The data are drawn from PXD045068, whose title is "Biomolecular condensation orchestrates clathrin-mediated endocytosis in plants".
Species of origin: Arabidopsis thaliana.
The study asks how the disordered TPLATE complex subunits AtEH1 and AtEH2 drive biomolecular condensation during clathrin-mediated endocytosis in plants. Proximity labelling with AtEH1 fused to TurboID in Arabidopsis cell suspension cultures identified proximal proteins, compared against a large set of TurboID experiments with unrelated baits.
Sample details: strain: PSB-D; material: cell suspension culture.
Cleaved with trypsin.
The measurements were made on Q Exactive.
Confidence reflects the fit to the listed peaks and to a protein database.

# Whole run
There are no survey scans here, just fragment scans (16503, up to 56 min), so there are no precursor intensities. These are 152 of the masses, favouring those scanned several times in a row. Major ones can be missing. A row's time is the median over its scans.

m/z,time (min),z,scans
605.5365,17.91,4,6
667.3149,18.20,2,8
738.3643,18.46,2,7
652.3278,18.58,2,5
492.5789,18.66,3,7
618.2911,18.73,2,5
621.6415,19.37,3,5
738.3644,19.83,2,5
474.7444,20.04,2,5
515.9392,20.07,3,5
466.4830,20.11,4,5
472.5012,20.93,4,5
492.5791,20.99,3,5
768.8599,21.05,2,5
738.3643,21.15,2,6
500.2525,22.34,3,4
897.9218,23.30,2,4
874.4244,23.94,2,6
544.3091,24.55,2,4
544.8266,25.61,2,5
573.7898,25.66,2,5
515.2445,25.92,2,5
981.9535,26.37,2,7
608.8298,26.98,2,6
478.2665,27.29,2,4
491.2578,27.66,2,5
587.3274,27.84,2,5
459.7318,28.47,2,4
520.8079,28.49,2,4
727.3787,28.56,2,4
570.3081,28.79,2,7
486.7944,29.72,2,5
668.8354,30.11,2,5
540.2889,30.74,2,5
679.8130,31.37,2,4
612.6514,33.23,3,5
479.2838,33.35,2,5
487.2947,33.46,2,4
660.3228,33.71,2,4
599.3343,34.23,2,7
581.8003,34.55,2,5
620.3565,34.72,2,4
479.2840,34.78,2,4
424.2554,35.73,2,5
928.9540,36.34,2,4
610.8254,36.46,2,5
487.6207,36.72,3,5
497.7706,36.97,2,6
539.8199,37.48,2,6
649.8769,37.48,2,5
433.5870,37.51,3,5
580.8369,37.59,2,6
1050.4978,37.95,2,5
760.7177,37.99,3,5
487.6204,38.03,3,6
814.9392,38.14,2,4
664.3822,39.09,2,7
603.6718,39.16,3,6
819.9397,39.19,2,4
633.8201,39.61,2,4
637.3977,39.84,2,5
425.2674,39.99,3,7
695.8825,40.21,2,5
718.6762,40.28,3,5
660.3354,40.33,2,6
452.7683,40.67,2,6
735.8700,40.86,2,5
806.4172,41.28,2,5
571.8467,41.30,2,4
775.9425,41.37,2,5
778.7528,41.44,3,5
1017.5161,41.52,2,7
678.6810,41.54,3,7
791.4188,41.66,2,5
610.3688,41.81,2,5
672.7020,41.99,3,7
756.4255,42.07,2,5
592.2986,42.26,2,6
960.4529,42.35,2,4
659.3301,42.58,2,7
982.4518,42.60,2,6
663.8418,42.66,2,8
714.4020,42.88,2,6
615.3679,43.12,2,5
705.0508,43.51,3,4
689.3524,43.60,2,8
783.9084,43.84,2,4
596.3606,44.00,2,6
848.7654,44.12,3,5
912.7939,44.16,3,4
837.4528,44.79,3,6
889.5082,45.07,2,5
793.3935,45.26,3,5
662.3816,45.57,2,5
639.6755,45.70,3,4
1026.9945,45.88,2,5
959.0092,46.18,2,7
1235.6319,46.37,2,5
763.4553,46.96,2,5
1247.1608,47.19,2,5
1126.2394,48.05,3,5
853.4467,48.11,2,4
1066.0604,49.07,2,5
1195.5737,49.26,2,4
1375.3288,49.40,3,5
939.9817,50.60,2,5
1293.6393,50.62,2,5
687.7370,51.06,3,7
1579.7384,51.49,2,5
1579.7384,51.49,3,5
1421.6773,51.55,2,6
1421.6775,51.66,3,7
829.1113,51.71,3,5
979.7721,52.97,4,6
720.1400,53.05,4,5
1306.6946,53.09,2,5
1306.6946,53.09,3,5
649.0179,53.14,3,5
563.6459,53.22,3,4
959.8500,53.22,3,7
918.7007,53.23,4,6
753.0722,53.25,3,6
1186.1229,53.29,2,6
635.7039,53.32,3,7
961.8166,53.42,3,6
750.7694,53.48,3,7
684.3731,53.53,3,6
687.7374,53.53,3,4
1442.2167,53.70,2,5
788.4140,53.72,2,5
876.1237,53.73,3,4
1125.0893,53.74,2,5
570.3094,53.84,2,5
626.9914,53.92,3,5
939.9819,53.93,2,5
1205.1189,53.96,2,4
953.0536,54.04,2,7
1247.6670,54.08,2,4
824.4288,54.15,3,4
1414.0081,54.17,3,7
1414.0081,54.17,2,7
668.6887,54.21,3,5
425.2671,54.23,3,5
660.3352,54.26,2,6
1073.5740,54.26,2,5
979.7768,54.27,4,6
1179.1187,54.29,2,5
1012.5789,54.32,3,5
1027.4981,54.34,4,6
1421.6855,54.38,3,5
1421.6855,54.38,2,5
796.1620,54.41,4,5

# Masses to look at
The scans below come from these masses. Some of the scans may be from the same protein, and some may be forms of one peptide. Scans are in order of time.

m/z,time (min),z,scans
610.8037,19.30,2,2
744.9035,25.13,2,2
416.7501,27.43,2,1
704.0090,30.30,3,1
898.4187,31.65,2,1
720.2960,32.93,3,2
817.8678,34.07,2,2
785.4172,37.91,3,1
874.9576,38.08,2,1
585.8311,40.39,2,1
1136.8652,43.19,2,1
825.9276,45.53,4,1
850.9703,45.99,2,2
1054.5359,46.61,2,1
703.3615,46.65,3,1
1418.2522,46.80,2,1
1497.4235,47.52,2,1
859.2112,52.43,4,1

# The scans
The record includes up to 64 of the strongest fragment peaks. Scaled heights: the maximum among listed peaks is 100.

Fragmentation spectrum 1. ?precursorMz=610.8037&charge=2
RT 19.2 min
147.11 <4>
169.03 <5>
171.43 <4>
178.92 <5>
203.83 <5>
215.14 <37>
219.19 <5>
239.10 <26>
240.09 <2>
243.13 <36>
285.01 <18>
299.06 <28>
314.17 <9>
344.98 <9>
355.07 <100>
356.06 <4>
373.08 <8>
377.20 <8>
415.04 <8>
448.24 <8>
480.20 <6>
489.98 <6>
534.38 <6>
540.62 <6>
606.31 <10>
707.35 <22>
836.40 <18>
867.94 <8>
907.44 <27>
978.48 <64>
Fragment matches: {"147.11": "y1", "377.20": "y3", "448.24": "y4", "606.31": "y6", "707.35": "y7", "836.40": "y8", "907.44": "y9", "978.48": "y10", "243.13": "b2", "314.17": "b3", "215.14": "a2"}
Best match: LEAAETSAATEK - 0.99
Source protein: hypothetical protein (AT9943_LOCUS10349, A0A7G2EIS1)

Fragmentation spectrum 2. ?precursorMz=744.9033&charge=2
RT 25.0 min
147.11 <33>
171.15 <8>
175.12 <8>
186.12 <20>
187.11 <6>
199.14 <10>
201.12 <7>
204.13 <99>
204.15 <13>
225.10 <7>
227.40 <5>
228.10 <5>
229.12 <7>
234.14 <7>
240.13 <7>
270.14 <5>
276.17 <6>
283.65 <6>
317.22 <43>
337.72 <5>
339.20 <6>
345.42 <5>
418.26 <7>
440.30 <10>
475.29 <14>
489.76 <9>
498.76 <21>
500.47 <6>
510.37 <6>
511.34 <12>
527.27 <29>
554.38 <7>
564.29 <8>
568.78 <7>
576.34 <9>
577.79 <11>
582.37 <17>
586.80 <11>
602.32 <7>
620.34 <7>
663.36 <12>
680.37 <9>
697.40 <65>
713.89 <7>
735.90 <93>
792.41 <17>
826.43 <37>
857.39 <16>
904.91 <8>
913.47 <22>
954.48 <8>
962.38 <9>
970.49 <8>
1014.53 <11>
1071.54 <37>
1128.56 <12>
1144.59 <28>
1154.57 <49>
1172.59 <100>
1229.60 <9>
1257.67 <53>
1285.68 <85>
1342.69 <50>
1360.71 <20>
Fragment matches: no ion series assigned
Best match: not identified

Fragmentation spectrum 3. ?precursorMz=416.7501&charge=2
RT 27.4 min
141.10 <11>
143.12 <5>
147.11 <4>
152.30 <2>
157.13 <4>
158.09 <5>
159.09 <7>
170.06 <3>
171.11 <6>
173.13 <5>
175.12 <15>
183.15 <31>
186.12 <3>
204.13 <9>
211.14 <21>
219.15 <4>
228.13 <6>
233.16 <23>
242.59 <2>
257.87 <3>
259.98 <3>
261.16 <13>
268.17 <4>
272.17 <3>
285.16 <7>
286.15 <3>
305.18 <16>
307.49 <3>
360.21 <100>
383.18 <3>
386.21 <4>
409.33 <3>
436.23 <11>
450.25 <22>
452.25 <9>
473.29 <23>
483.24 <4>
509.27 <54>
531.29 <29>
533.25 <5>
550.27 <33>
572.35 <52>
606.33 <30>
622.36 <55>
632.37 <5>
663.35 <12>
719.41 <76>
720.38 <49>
Fragment matches: {"147.11": "y1", "204.13": "y2", "305.18": "y3", "452.25": "y4", "509.27": "y5", "622.36": "y6", "719.41": "y7", "360.21": "y7++", "211.14": "b2", "186.12": "y2-H2O", "183.15": "a2", "268.17": "int PLG"}
Best match: IPLGFTGK - 0.99
Source protein: Probable ADP-ribosylation factor GTPase-activating protein AGD14 (AGD14, Q8RXE7)
Likely co-fragmented peptide: IGINGFGR [z=2] - b2 171.11, y1 175.12, y4 436.23, y5 550.27, y6 663.35, y7 720.38

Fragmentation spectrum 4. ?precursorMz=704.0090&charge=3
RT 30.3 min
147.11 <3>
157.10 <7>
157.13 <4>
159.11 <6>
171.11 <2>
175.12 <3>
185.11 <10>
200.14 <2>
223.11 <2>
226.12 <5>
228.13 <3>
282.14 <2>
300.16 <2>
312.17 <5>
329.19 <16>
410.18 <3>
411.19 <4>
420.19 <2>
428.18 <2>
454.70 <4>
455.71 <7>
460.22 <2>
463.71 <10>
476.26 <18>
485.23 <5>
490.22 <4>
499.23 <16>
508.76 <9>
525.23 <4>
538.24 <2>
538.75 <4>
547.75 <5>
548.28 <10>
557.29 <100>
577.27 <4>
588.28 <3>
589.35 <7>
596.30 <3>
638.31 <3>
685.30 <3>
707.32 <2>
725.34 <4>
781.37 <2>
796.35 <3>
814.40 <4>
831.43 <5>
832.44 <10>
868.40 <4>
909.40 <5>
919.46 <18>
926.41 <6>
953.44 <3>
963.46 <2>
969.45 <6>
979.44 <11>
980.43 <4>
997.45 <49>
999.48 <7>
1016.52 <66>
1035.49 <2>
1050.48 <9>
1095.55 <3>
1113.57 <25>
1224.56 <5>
Fragment matches: {"175.12": "y1", "329.19": "y3", "476.26": "y4", "589.35": "y5", "832.44": "y7", "919.46": "y8", "1016.52": "y9", "508.76": "y9++", "1113.57": "y10", "557.29": "y10++", "963.46": "y17++", "460.22": "b4", "588.28": "b5", "725.34": "b6", "926.41": "b8", "463.71": "b8++", "997.45": "b9", "499.23": "b9++", "547.75": "b10++", "312.17": "y3-NH3", "1095.55": "y10-H2O", "548.28": "y10-H2O++", "454.70": "b8-H2O++", "979.44": "b9-H2O", "980.43": "b9-NH3", "490.22": "b9-H2O++", "538.75": "b10-H2O++", "157.10": "a2", "969.45": "a9", "200.14": "int NL-CO", "226.12": "int PQ", "228.13": "int NL", "282.14": "int PPS", "410.18": "int HSNA", "411.19": "int PPSE", "428.18": "int PSEN", "525.23": "int PPSEN", "638.31": "int PPSENL"}
Best match: SPQFQHSNAPPSENLFPGR - 0.99
Source protein: Probable ADP-ribosylation factor GTPase-activating protein AGD14 (AGD14, Q8RXE7)

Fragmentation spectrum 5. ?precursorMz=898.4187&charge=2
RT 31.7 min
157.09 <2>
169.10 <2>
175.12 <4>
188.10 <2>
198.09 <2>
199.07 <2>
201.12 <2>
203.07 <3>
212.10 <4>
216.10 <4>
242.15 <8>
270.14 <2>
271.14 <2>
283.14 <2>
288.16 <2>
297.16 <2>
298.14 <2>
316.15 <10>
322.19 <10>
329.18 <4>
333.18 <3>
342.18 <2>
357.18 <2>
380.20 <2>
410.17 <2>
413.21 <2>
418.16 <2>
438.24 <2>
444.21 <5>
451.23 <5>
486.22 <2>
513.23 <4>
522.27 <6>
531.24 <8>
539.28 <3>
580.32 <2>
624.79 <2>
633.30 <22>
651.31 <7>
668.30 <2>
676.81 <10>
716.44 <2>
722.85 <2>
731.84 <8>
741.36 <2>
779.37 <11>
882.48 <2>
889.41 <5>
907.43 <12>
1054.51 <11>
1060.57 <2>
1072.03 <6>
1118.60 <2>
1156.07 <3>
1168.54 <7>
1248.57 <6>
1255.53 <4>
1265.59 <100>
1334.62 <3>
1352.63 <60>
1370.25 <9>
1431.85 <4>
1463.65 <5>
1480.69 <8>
Fragment matches: {"175.12": "y1", "322.19": "y2", "451.23": "y3", "522.27": "y4", "651.31": "y5", "779.37": "y6", "907.43": "y7", "1054.51": "y8", "1168.54": "y9", "1265.59": "y10", "633.30": "y10++", "1352.63": "y11", "676.81": "y11++", "1480.69": "y12", "203.07": "b2", "316.15": "b3", "444.21": "b4", "531.24": "b5", "889.41": "b8", "1248.57": "y10-NH3", "624.79": "y10-NH3++", "1334.62": "y11-H2O", "668.30": "y11-NH3++", "1463.65": "y12-NH3", "731.84": "y12-H2O++", "298.14": "b3-H2O", "513.23": "b5-H2O", "288.16": "a3", "188.10": "int QS-CO", "198.09": "int QS-H2O", "212.10": "int PN", "216.10": "int QS", "242.15": "int IQ", "329.18": "int IQS", "357.18": "int DIQ"}
Best match: SDIQSPNFQQEAEFR - 0.99
Source protein: Probable ADP-ribosylation factor GTPase-activating protein AGD14 (AGD14, Q8RXE7)

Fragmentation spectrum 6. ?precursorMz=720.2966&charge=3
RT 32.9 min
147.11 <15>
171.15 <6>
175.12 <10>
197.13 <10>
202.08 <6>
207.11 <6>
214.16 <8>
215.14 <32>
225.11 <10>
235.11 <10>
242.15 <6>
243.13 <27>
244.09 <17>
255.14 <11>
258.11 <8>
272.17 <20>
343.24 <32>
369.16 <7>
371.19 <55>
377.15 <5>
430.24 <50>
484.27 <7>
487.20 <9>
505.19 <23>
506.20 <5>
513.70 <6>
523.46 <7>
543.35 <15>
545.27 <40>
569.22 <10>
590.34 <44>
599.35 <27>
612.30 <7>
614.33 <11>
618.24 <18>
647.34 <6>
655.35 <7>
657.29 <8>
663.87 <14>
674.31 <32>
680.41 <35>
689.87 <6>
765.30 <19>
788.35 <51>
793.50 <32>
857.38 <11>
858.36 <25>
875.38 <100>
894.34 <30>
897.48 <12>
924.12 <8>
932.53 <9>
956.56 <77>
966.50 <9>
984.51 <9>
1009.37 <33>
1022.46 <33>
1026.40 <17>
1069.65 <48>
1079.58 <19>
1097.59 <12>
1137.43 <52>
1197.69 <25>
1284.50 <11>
Fragment matches: {"175.12": "y1", "272.17": "y2", "430.24": "y4", "545.27": "y5", "674.31": "y6", "788.35": "y7", "875.38": "y8", "1022.46": "y9", "235.11": "b2", "487.20": "b4", "618.24": "b5", "765.30": "b6", "894.34": "b7", "1009.37": "b8", "505.19": "b8++", "1137.43": "b9", "569.22": "b9++", "1284.50": "b10", "255.14": "y2-NH3", "657.29": "y6-NH3", "857.38": "y8-H2O", "858.36": "y8-NH3", "207.11": "a2", "202.08": "int SN", "244.09": "int DQ"}
Best match: FSDHMFEDQFSNEDSAPR - 0.99
Source protein: Probable ADP-ribosylation factor GTPase-activating protein AGD14 (AGD14, Q8RXE7)

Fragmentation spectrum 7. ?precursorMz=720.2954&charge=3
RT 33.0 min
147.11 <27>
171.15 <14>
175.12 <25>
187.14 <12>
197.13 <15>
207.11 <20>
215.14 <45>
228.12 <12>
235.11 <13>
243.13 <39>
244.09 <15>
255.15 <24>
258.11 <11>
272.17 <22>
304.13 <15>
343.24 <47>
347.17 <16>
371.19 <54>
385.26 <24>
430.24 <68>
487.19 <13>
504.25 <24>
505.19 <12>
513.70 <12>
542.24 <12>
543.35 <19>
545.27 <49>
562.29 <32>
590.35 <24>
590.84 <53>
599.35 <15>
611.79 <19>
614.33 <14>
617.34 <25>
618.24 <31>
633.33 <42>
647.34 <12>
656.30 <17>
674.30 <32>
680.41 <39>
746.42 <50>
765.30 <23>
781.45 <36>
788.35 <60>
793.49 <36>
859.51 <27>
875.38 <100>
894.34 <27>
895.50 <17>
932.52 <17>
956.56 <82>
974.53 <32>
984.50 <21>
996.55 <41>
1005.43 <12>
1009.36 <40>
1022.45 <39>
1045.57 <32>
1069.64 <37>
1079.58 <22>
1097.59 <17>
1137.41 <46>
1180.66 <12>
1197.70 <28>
The same precursor as scan 6 and at about the same time. Recurring here: that scan's y1, y2, y4, y5, y6, y7, y8 and y9.
Fragment matches: {"175.12": "y1", "272.17": "y2", "430.24": "y4", "545.27": "y5", "674.30": "y6", "788.35": "y7", "875.38": "y8", "1022.45": "y9", "235.11": "b2", "487.19": "b4", "618.24": "b5", "765.30": "b6", "894.34": "b7", "1009.36": "b8", "505.19": "b8++", "1137.41": "b9", "255.15": "y2-NH3", "656.30": "y6-H2O", "1005.43": "y9-NH3", "207.11": "a2"}
Best match: FSDHMFEDQFSNEDSAPR - 0.99
Source protein: Probable ADP-ribosylation factor GTPase-activating protein AGD14 (AGD14, Q8RXE7)

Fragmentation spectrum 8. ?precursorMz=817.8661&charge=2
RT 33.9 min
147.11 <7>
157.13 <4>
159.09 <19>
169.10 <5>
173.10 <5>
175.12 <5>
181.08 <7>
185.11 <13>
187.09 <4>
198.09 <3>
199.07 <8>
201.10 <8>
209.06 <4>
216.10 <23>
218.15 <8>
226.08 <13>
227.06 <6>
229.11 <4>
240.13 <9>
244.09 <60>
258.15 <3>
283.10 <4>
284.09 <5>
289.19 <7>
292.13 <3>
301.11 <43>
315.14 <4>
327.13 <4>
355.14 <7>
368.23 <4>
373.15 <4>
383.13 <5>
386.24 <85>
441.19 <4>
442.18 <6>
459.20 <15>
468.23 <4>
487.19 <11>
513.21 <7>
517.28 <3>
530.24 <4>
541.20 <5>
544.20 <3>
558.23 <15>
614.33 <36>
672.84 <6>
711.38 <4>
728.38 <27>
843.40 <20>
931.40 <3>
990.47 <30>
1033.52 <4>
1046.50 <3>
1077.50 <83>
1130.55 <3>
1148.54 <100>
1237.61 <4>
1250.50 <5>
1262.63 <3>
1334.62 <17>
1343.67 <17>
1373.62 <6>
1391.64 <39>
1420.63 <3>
Fragment matches: {"147.11": "y1", "218.15": "y2", "289.19": "y3", "386.24": "y4", "517.28": "y5", "614.33": "y6", "728.38": "y7", "843.40": "y8", "990.47": "y9", "1077.50": "y10", "1148.54": "y11", "1334.62": "y12", "1391.64": "y13", "244.09": "b2", "301.11": "b3", "487.19": "b4", "558.23": "b5", "368.23": "y4-H2O", "1373.62": "y13-H2O", "226.08": "b2-H2O", "227.06": "b2-NH3", "283.10": "b3-H2O", "284.09": "b3-NH3", "541.20": "b5-NH3", "216.10": "a2", "459.20": "a4", "530.24": "a5", "169.10": "int PA", "240.13": "int PAA", "315.14": "int GWA", "327.13": "int DNP", "355.14": "int EGW-H2O", "373.15": "int EGW", "468.23": "int PMPAA", "159.09": "immonium W"}
Best match: NEGWASFDNPMPAAK - 0.99
Source protein: Probable ADP-ribosylation factor GTPase-activating protein AGD14 (AGD14, Q8RXE7)

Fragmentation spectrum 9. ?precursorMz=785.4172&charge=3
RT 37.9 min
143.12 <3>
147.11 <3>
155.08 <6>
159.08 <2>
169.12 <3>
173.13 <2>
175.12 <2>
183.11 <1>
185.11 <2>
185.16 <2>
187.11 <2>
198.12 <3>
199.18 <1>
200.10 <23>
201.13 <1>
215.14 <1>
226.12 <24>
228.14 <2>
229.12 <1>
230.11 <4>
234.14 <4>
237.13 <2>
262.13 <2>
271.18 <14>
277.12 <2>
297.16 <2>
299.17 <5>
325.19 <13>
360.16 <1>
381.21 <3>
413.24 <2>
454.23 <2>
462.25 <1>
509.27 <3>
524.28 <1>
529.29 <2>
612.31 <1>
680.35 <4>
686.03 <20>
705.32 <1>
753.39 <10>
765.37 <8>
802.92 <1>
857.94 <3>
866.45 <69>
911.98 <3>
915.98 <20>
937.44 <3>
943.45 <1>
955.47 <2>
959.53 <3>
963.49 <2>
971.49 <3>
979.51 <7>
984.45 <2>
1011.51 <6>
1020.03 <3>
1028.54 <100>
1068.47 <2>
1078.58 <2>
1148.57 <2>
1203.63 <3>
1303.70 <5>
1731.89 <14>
Fragment matches: {"147.11": "y1", "234.14": "y2", "381.21": "y3", "509.27": "y5", "753.39": "y7", "1203.63": "y11", "680.35": "y12++", "1731.89": "y15", "866.45": "y15++", "915.98": "y16++", "1028.54": "y18++", "200.10": "b3", "299.17": "b4", "524.28": "b6", "857.94": "y15-NH3++", "971.49": "y17-NH3++", "1020.03": "y18-NH3++", "271.18": "a4", "198.12": "int PQ-CO", "226.12": "int PQ", "228.14": "int QV", "325.19": "int VPQ", "529.29": "int PQFR"}
Best match: AGAVPQVPQFRPQPQPFGAFSK - 0.99
Source protein: hypothetical protein (AT9943_LOCUS10349, A0A7G2EIS1)

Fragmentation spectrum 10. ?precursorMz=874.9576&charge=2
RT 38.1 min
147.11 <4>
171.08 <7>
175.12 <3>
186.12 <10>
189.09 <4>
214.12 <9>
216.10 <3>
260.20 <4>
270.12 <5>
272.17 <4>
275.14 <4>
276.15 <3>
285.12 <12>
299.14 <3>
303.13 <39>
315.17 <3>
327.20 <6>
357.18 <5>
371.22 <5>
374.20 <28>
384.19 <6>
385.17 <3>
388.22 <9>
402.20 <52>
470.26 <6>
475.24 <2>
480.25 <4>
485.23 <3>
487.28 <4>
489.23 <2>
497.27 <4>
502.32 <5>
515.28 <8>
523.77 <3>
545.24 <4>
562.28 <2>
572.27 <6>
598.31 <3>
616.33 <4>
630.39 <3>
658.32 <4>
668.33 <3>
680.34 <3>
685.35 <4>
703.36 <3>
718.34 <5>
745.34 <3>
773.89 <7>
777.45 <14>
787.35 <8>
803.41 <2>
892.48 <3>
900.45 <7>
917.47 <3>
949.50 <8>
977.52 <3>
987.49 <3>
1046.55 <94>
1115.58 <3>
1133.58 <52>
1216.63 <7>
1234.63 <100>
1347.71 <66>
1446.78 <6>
Fragment matches: {"147.11": "y1", "260.20": "y2", "502.32": "y4", "777.45": "y6", "892.48": "y7", "949.50": "y8", "1046.55": "y9", "523.77": "y9++", "1133.58": "y10", "1234.63": "y11", "1347.71": "y12", "1446.78": "y13", "189.09": "b2", "303.13": "b3", "402.20": "b4", "515.28": "b5", "616.33": "b6", "703.36": "b7", "1115.58": "y10-H2O", "1216.63": "y11-H2O", "171.08": "b2-H2O", "285.12": "b3-H2O", "384.19": "b4-H2O", "385.17": "b4-NH3", "497.27": "b5-H2O", "598.31": "b6-H2O", "685.35": "b7-H2O", "275.14": "a3", "374.20": "a4", "487.28": "a5", "186.12": "int NV-CO", "214.12": "int NV", "216.10": "int TN", "315.17": "int TNV", "327.20": "int NVI", "658.32": "int PGDFQL"}
Best match: STNVITSPGDFQLELK - 0.99
Source protein: Probable ADP-ribosylation factor GTPase-activating protein AGD14 (AGD14, Q8RXE7)

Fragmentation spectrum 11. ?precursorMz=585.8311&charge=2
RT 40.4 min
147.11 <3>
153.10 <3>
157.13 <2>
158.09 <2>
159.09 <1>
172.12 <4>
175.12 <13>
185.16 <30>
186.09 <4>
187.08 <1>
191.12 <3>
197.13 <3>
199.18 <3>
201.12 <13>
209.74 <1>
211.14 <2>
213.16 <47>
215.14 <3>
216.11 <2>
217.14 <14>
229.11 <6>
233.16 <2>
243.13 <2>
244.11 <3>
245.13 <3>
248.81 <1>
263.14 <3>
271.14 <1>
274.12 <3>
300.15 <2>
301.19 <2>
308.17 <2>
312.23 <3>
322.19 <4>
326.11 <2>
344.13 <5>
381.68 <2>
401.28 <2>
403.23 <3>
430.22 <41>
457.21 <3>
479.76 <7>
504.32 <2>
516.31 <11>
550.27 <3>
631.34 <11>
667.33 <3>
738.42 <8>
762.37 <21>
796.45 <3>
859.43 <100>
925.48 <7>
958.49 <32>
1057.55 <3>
Fragment matches: {"175.12": "y1", "403.23": "y3", "516.31": "y4", "631.34": "y5", "859.43": "y7", "430.22": "y7++", "958.49": "y8", "479.76": "y8++", "213.16": "b2", "312.23": "b3", "158.09": "y1-NH3", "185.16": "a2", "197.13": "int VP", "344.13": "int PMD", "457.21": "int PMDI"}
Best match: LVVPMDILDR - 0.99
Source protein: Uncharacterized protein (AN1_LOCUS5616, A0A654EMV5)

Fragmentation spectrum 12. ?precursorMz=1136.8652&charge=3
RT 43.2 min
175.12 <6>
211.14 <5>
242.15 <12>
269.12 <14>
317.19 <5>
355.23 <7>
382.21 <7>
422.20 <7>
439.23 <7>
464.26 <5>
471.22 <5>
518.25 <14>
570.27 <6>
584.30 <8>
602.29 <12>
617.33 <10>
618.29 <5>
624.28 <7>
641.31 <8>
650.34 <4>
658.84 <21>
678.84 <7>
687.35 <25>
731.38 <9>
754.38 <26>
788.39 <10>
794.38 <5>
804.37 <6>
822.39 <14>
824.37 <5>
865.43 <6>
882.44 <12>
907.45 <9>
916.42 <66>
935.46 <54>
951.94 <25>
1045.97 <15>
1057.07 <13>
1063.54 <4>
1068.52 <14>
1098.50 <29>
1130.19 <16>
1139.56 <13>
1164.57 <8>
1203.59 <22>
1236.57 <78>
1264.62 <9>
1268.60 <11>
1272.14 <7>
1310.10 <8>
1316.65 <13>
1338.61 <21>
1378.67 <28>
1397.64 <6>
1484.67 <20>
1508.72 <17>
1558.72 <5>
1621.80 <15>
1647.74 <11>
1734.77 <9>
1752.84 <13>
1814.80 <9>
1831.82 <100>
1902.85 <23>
Fragment matches: {"518.25": "y4", "617.33": "y5", "754.38": "y6", "882.44": "y7", "1068.52": "y8", "211.14": "b2", "584.30": "b7", "731.38": "b8", "788.39": "b9", "935.46": "b10", "1203.59": "b13", "1316.65": "b14", "865.43": "y7-NH3", "1236.57": "y10-H2O", "269.12": "int PGN", "382.21": "int PGNI", "439.23": "int PGNIG", "471.22": "int VNEQ"}
Best match: IPAGSSAFGFPGNIGM[+15.9949]APSYSEEGWQHVNEQK - 0.85
Source protein: a variant or close relative of Probable ADP-ribosylation factor GTPase-activating protein AGD14 (AGD14, Q8RXE7)

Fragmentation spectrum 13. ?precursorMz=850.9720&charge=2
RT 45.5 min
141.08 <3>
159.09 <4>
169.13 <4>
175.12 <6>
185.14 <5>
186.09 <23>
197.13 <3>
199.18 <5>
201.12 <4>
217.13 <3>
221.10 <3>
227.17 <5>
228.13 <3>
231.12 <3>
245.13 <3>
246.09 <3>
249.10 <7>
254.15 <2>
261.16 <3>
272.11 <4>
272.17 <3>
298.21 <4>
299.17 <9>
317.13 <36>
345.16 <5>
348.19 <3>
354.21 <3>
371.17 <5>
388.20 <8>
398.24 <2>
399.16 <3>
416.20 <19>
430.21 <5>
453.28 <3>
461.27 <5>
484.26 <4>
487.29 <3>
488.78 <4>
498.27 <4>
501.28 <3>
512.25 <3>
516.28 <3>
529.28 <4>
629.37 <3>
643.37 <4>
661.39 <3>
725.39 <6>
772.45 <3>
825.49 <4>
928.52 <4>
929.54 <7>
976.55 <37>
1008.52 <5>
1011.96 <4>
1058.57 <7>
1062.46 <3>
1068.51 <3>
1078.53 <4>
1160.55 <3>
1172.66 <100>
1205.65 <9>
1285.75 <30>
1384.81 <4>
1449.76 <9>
Fragment matches: {"261.16": "y3", "348.19": "y4", "461.27": "y5", "661.39": "y7", "976.55": "y10", "488.78": "y10++", "1172.66": "y12", "1285.75": "y13", "643.37": "y13++", "1384.81": "y14", "186.09": "b2", "317.13": "b3", "416.20": "b4", "529.28": "b5", "725.39": "b7", "1058.57": "y11-NH3", "399.16": "b4-NH3", "512.25": "b5-NH3", "388.20": "a4", "501.28": "a5", "169.13": "int PV-CO", "197.13": "int PV", "201.12": "int TV", "231.12": "int MV", "246.09": "int NM", "345.16": "int NMV", "516.28": "int PAFTV", "629.37": "int PAFTVL"}
Best match: ANMVLPVPAFTVLSGGK - 0.99
Source protein: Cytosolic enolase 3 (ENO3, Q9ZW34)

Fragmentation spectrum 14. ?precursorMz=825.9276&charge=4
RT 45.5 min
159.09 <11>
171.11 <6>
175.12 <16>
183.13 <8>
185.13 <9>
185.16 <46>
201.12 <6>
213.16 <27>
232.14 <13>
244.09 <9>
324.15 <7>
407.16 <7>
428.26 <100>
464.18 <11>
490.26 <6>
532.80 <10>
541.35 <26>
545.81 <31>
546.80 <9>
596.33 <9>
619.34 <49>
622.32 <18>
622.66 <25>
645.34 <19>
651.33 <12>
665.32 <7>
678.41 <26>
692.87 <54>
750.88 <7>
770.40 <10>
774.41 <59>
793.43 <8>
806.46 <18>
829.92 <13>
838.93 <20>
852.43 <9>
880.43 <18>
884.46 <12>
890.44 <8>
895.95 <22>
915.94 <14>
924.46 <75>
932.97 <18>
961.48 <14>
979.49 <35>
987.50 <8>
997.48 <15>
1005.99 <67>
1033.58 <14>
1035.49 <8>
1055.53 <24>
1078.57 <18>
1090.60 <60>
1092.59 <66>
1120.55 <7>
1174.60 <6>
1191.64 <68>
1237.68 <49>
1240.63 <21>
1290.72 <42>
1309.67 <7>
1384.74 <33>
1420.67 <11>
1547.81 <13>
Fragment matches: {"175.12": "y1", "232.14": "y2", "428.26": "y4", "541.35": "y5", "678.41": "y6", "806.46": "y7", "1033.58": "y10", "1090.60": "y11", "545.81": "y11++", "1237.68": "y12", "619.34": "y12++", "1384.74": "y13", "692.87": "y13++", "1547.81": "y14", "774.41": "y14++", "838.93": "y15++", "895.95": "y16++", "924.46": "y17++", "1005.99": "y18++", "1055.53": "y19++", "1240.63": "y23++", "213.16": "b2", "979.49": "b9", "490.26": "b9++", "1092.59": "b10", "546.80": "b10++", "1191.64": "b11", "596.33": "b11++", "1290.72": "b12", "829.92": "y15-H2O++", "915.94": "y17-NH3++", "997.48": "y18-NH3++", "961.48": "b9-H2O", "185.16": "a2", "171.11": "int GI", "244.09": "int NE", "324.15": "int WH", "407.16": "int NEY", "464.18": "int YGNE", "159.09": "immonium W"}
Best match: VIEGVWHTGIVVYGNEYFFGGGIQHLPVGR - 0.99
Source protein: hypothetical protein (AT9943_LOCUS10349, A0A7G2EIS1)

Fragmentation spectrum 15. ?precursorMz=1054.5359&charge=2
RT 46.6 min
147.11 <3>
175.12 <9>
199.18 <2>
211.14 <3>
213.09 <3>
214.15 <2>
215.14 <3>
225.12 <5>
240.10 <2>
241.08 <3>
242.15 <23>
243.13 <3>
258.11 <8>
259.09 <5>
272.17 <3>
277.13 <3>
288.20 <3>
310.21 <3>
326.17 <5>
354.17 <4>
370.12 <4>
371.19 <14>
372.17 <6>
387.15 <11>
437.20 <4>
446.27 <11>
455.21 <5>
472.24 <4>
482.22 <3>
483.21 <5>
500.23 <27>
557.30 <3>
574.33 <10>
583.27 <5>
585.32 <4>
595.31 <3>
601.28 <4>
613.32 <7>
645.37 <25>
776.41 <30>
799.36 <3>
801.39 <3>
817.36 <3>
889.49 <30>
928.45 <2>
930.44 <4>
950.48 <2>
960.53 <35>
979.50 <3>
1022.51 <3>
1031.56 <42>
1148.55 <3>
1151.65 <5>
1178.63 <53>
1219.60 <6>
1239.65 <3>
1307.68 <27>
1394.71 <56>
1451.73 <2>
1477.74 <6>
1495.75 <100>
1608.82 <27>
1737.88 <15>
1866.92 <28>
Fragment matches: {"175.12": "y1", "288.20": "y2", "446.27": "y4", "574.33": "y5", "645.37": "y6", "776.41": "y7", "889.49": "y8", "960.53": "y9", "1031.56": "y10", "1178.63": "y11", "1307.68": "y12", "1394.71": "y13", "1495.75": "y14", "1608.82": "y15", "1737.88": "y16", "1866.92": "y17", "242.15": "b2", "371.19": "b3", "500.23": "b4", "613.32": "b5", "801.39": "b7", "930.44": "b8", "1148.55": "b10", "557.30": "y5-NH3", "1477.74": "y14-H2O", "225.12": "b2-NH3", "354.17": "b3-NH3", "482.22": "b4-H2O", "483.21": "b4-NH3", "595.31": "b5-H2O", "214.15": "a2", "472.24": "a4", "585.32": "a5", "215.14": "int IT", "240.10": "int QE-H2O", "258.11": "int QE", "387.15": "int QEE"}
Best match: IQEEITSEFAALMAQGTLR - 0.99
Source protein: hypothetical protein (AT9943_LOCUS10349, A0A7G2EIS1)

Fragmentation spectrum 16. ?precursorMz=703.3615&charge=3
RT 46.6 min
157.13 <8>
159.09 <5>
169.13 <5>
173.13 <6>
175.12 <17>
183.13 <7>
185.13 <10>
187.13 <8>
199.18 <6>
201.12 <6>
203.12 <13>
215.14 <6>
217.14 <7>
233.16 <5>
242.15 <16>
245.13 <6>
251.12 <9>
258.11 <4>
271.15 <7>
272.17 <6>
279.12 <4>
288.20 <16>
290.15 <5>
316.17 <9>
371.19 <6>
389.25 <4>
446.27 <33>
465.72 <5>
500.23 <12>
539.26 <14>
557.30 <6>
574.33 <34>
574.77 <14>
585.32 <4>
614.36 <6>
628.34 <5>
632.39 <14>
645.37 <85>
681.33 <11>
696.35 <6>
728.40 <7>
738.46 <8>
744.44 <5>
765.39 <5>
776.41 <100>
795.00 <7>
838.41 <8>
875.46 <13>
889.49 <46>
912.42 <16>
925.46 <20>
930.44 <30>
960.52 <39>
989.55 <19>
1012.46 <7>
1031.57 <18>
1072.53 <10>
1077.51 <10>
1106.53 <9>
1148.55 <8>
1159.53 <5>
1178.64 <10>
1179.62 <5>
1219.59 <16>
The same neutral mass as scan 15, at another charge and at about the same time. The peaks in common include scan 15's y4, y5, y6, y7, y8, y9, y10 and y11.
Fragment matches: {"175.12": "y1", "288.20": "y2", "389.25": "y3", "446.27": "y4", "574.33": "y5", "645.37": "y6", "776.41": "y7", "889.49": "y8", "960.52": "y9", "1031.57": "y10", "1178.64": "y11", "242.15": "b2", "371.19": "b3", "500.23": "b4", "930.44": "b8", "1077.51": "b9", "1148.55": "b10", "1219.59": "b11", "557.30": "y5-NH3", "628.34": "y6-NH3", "925.46": "y17-NH3++", "696.35": "b6-H2O", "912.42": "b8-H2O", "157.13": "int AL-CO", "185.13": "int AL", "215.14": "int IT", "217.14": "int LM-CO", "245.13": "int LM", "258.11": "int QE", "290.15": "int FAA", "316.17": "int ALM"}
Best match: IQEEITSEFAALMAQGTLR - 0.99
Source protein: hypothetical protein (AT9943_LOCUS10349, A0A7G2EIS1)

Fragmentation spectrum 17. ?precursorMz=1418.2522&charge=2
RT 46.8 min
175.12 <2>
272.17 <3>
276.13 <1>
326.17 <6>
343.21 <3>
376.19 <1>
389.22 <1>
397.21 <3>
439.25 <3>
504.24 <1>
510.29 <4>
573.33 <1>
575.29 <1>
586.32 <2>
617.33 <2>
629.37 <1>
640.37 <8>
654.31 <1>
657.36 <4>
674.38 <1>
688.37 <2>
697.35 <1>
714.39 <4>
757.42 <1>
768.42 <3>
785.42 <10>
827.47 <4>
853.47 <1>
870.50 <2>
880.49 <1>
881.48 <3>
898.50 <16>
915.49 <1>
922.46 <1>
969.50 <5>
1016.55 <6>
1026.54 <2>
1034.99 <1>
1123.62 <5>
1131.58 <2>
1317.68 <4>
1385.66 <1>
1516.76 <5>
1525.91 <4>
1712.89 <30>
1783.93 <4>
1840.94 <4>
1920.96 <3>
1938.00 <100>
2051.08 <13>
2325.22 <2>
Fragment matches: {"175.12": "y1", "272.17": "y2", "343.21": "y3", "640.37": "y6", "915.49": "y8", "1016.55": "y9", "1131.58": "y10", "1317.68": "y12", "1516.76": "y14", "1712.89": "y16", "1783.93": "y17", "1840.94": "y18", "1938.00": "y19", "969.50": "y19++", "2051.08": "y20", "397.21": "b4", "510.29": "b5", "657.36": "b6", "785.42": "b7", "898.50": "b8", "1123.62": "b11", "1920.96": "y19-NH3", "880.49": "b8-H2O", "881.48": "b8-NH3", "629.37": "a6", "757.42": "a7", "276.13": "int FQ", "326.17": "int PID", "376.19": "int DLF", "389.22": "int LFQ", "439.25": "int PIDL", "586.32": "int PIDLF"}
Best match: APIDLFQLPGAPVAQSVDTFQPSIAPR - 0.99
Source protein: Probable ADP-ribosylation factor GTPase-activating protein AGD14 (AGD14, Q8RXE7)

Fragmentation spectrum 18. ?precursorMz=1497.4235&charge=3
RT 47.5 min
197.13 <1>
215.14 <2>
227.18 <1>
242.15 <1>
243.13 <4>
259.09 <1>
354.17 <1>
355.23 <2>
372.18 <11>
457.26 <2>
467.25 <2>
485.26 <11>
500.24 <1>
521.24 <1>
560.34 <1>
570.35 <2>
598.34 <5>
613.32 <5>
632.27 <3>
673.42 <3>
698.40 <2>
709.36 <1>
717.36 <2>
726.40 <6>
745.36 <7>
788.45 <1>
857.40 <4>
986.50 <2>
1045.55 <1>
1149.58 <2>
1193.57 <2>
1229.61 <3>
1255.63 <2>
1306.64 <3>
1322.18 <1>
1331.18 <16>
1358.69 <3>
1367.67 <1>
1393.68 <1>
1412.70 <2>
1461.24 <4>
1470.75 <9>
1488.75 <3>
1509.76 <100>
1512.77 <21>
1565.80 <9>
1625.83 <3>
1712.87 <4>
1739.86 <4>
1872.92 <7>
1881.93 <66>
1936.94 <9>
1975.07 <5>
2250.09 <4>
Fragment matches: {"560.34": "y5", "673.42": "y6", "788.45": "y7", "1045.55": "y9", "1512.77": "y13", "1625.83": "y14", "1712.87": "y15", "1331.18": "y24++", "1412.70": "y25++", "1461.24": "y26++", "1509.76": "y27++", "1881.93": "y34++", "243.13": "b2", "372.18": "b3", "485.26": "b4", "598.34": "b5", "726.40": "b6", "1229.61": "b11", "1470.75": "b13", "1488.75": "b27++", "1322.18": "y24-H2O++", "1872.92": "y34-H2O++", "1936.94": "y35-H2O++", "354.17": "b3-H2O", "467.25": "b4-H2O", "215.14": "a2", "457.26": "a4", "570.35": "a5", "698.40": "a6", "227.18": "int IL", "242.15": "int LQ", "259.09": "int EE", "355.23": "int ILQ", "632.27": "int PSTSMQ"}
Best match: IEEILQPSTSMQLPPYPSTVDQHALSIPSPWQEDLSNVLK isolated at M+2 - 0.90
Source protein: Probable ADP-ribosylation factor GTPase-activating protein AGD14 (AGD14, Q8RXE7)

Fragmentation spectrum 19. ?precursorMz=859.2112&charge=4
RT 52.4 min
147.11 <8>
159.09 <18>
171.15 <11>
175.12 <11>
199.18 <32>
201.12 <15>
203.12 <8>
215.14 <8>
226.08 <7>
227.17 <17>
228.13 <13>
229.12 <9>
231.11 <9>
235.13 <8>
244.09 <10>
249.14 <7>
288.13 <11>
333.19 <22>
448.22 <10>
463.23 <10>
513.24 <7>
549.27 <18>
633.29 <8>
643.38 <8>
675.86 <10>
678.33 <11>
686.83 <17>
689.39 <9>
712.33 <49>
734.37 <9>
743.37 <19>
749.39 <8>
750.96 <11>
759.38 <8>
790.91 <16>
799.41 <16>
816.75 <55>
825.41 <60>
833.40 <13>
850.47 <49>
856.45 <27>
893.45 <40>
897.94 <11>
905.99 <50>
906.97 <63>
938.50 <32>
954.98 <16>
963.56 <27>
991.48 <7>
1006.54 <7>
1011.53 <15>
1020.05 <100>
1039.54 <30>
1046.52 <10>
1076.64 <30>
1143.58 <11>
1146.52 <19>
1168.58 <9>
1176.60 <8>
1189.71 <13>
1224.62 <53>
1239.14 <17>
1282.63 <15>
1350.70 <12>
Fragment matches: {"147.11": "y1", "333.19": "y2", "448.22": "y3", "549.27": "y4", "712.33": "y5", "825.41": "y6", "938.50": "y7", "1039.54": "y8", "1168.58": "y9", "1282.63": "y10", "816.75": "y20+++", "227.17": "b2", "689.39": "b6", "1350.70": "b12", "675.86": "b12++", "749.39": "b13++", "856.45": "b15++", "905.99": "b16++", "1020.05": "b18++", "790.91": "b14-H2O++", "1011.53": "b18-NH3++", "199.18": "a2", "201.12": "int DL-CO", "215.14": "int TL", "226.08": "int NE-H2O", "228.13": "int LN", "229.12": "int DL", "244.09": "int NE", "463.23": "int PDLH", "159.09": "immonium W"}
Best match: LLPDLHPAEQHVFTLVLDLNETLLYTDWK - 0.90
Source protein: Mitochondrial import inner membrane translocase subunit TIM50 (TIM50, Q8VYE2)

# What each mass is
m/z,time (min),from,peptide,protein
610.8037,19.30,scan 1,LEAAETSAATEK,hypothetical protein (A0A7G2EIS1)
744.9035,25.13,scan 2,unassigned,-
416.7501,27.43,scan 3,IPLGFTGK,AGD14
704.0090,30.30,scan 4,SPQFQHSNAPPSENLFPGR,AGD14
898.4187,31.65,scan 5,SDIQSPNFQQEAEFR,AGD14
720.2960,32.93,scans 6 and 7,FSDHMFEDQFSNEDSAPR,AGD14
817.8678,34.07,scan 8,NEGWASFDNPMPAAK,AGD14
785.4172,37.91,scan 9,AGAVPQVPQFRPQPQPFGAFSK,hypothetical protein (A0A7G2EIS1)
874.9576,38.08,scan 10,STNVITSPGDFQLELK,AGD14
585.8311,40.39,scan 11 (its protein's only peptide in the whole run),LVVPMDILDR,Uncharacterized protein (A0A654EMV5) (rests on one peptide)
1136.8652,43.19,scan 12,IPAGSSAFGFPGNIGM[+15.9949]APSYSEEGWQHVNEQK,a variant or close relative of AGD14
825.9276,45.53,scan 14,VIEGVWHTGIVVYGNEYFFGGGIQHLPVGR,hypothetical protein (A0A7G2EIS1)
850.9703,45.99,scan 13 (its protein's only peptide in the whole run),ANMVLPVPAFTVLSGGK,ENO3 (rests on one peptide)
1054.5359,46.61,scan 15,IQEEITSEFAALMAQGTLR,hypothetical protein (A0A7G2EIS1)
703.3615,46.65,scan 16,IQEEITSEFAALMAQGTLR,hypothetical protein (A0A7G2EIS1)
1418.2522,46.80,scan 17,APIDLFQLPGAPVAQSVDTFQPSIAPR,AGD14
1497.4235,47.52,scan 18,IEEILQPSTSMQLPPYPSTVDQHALSIPSPWQEDLSNVLK isolated at M+2,AGD14
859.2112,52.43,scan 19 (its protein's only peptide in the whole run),LLPDLHPAEQHVFTLVLDLNETLLYTDWK,TIM50 (rests on one peptide)

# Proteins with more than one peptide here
- Scans 1, 9, 14, 15 and 16: 4 peptides of hypothetical protein (AT9943_LOCUS10349, A0A7G2EIS1). These scans cover residues 31-60, 154-175, 187-198 and 224-242 of its 265 residues.
- Scans 3, 4, 5, 6, 7, 8, 10, 12, 17 and 18: 9 peptides of Probable ADP-ribosylation factor GTPase-activating protein AGD14 (AGD14, Q8RXE7) or of its close relatives.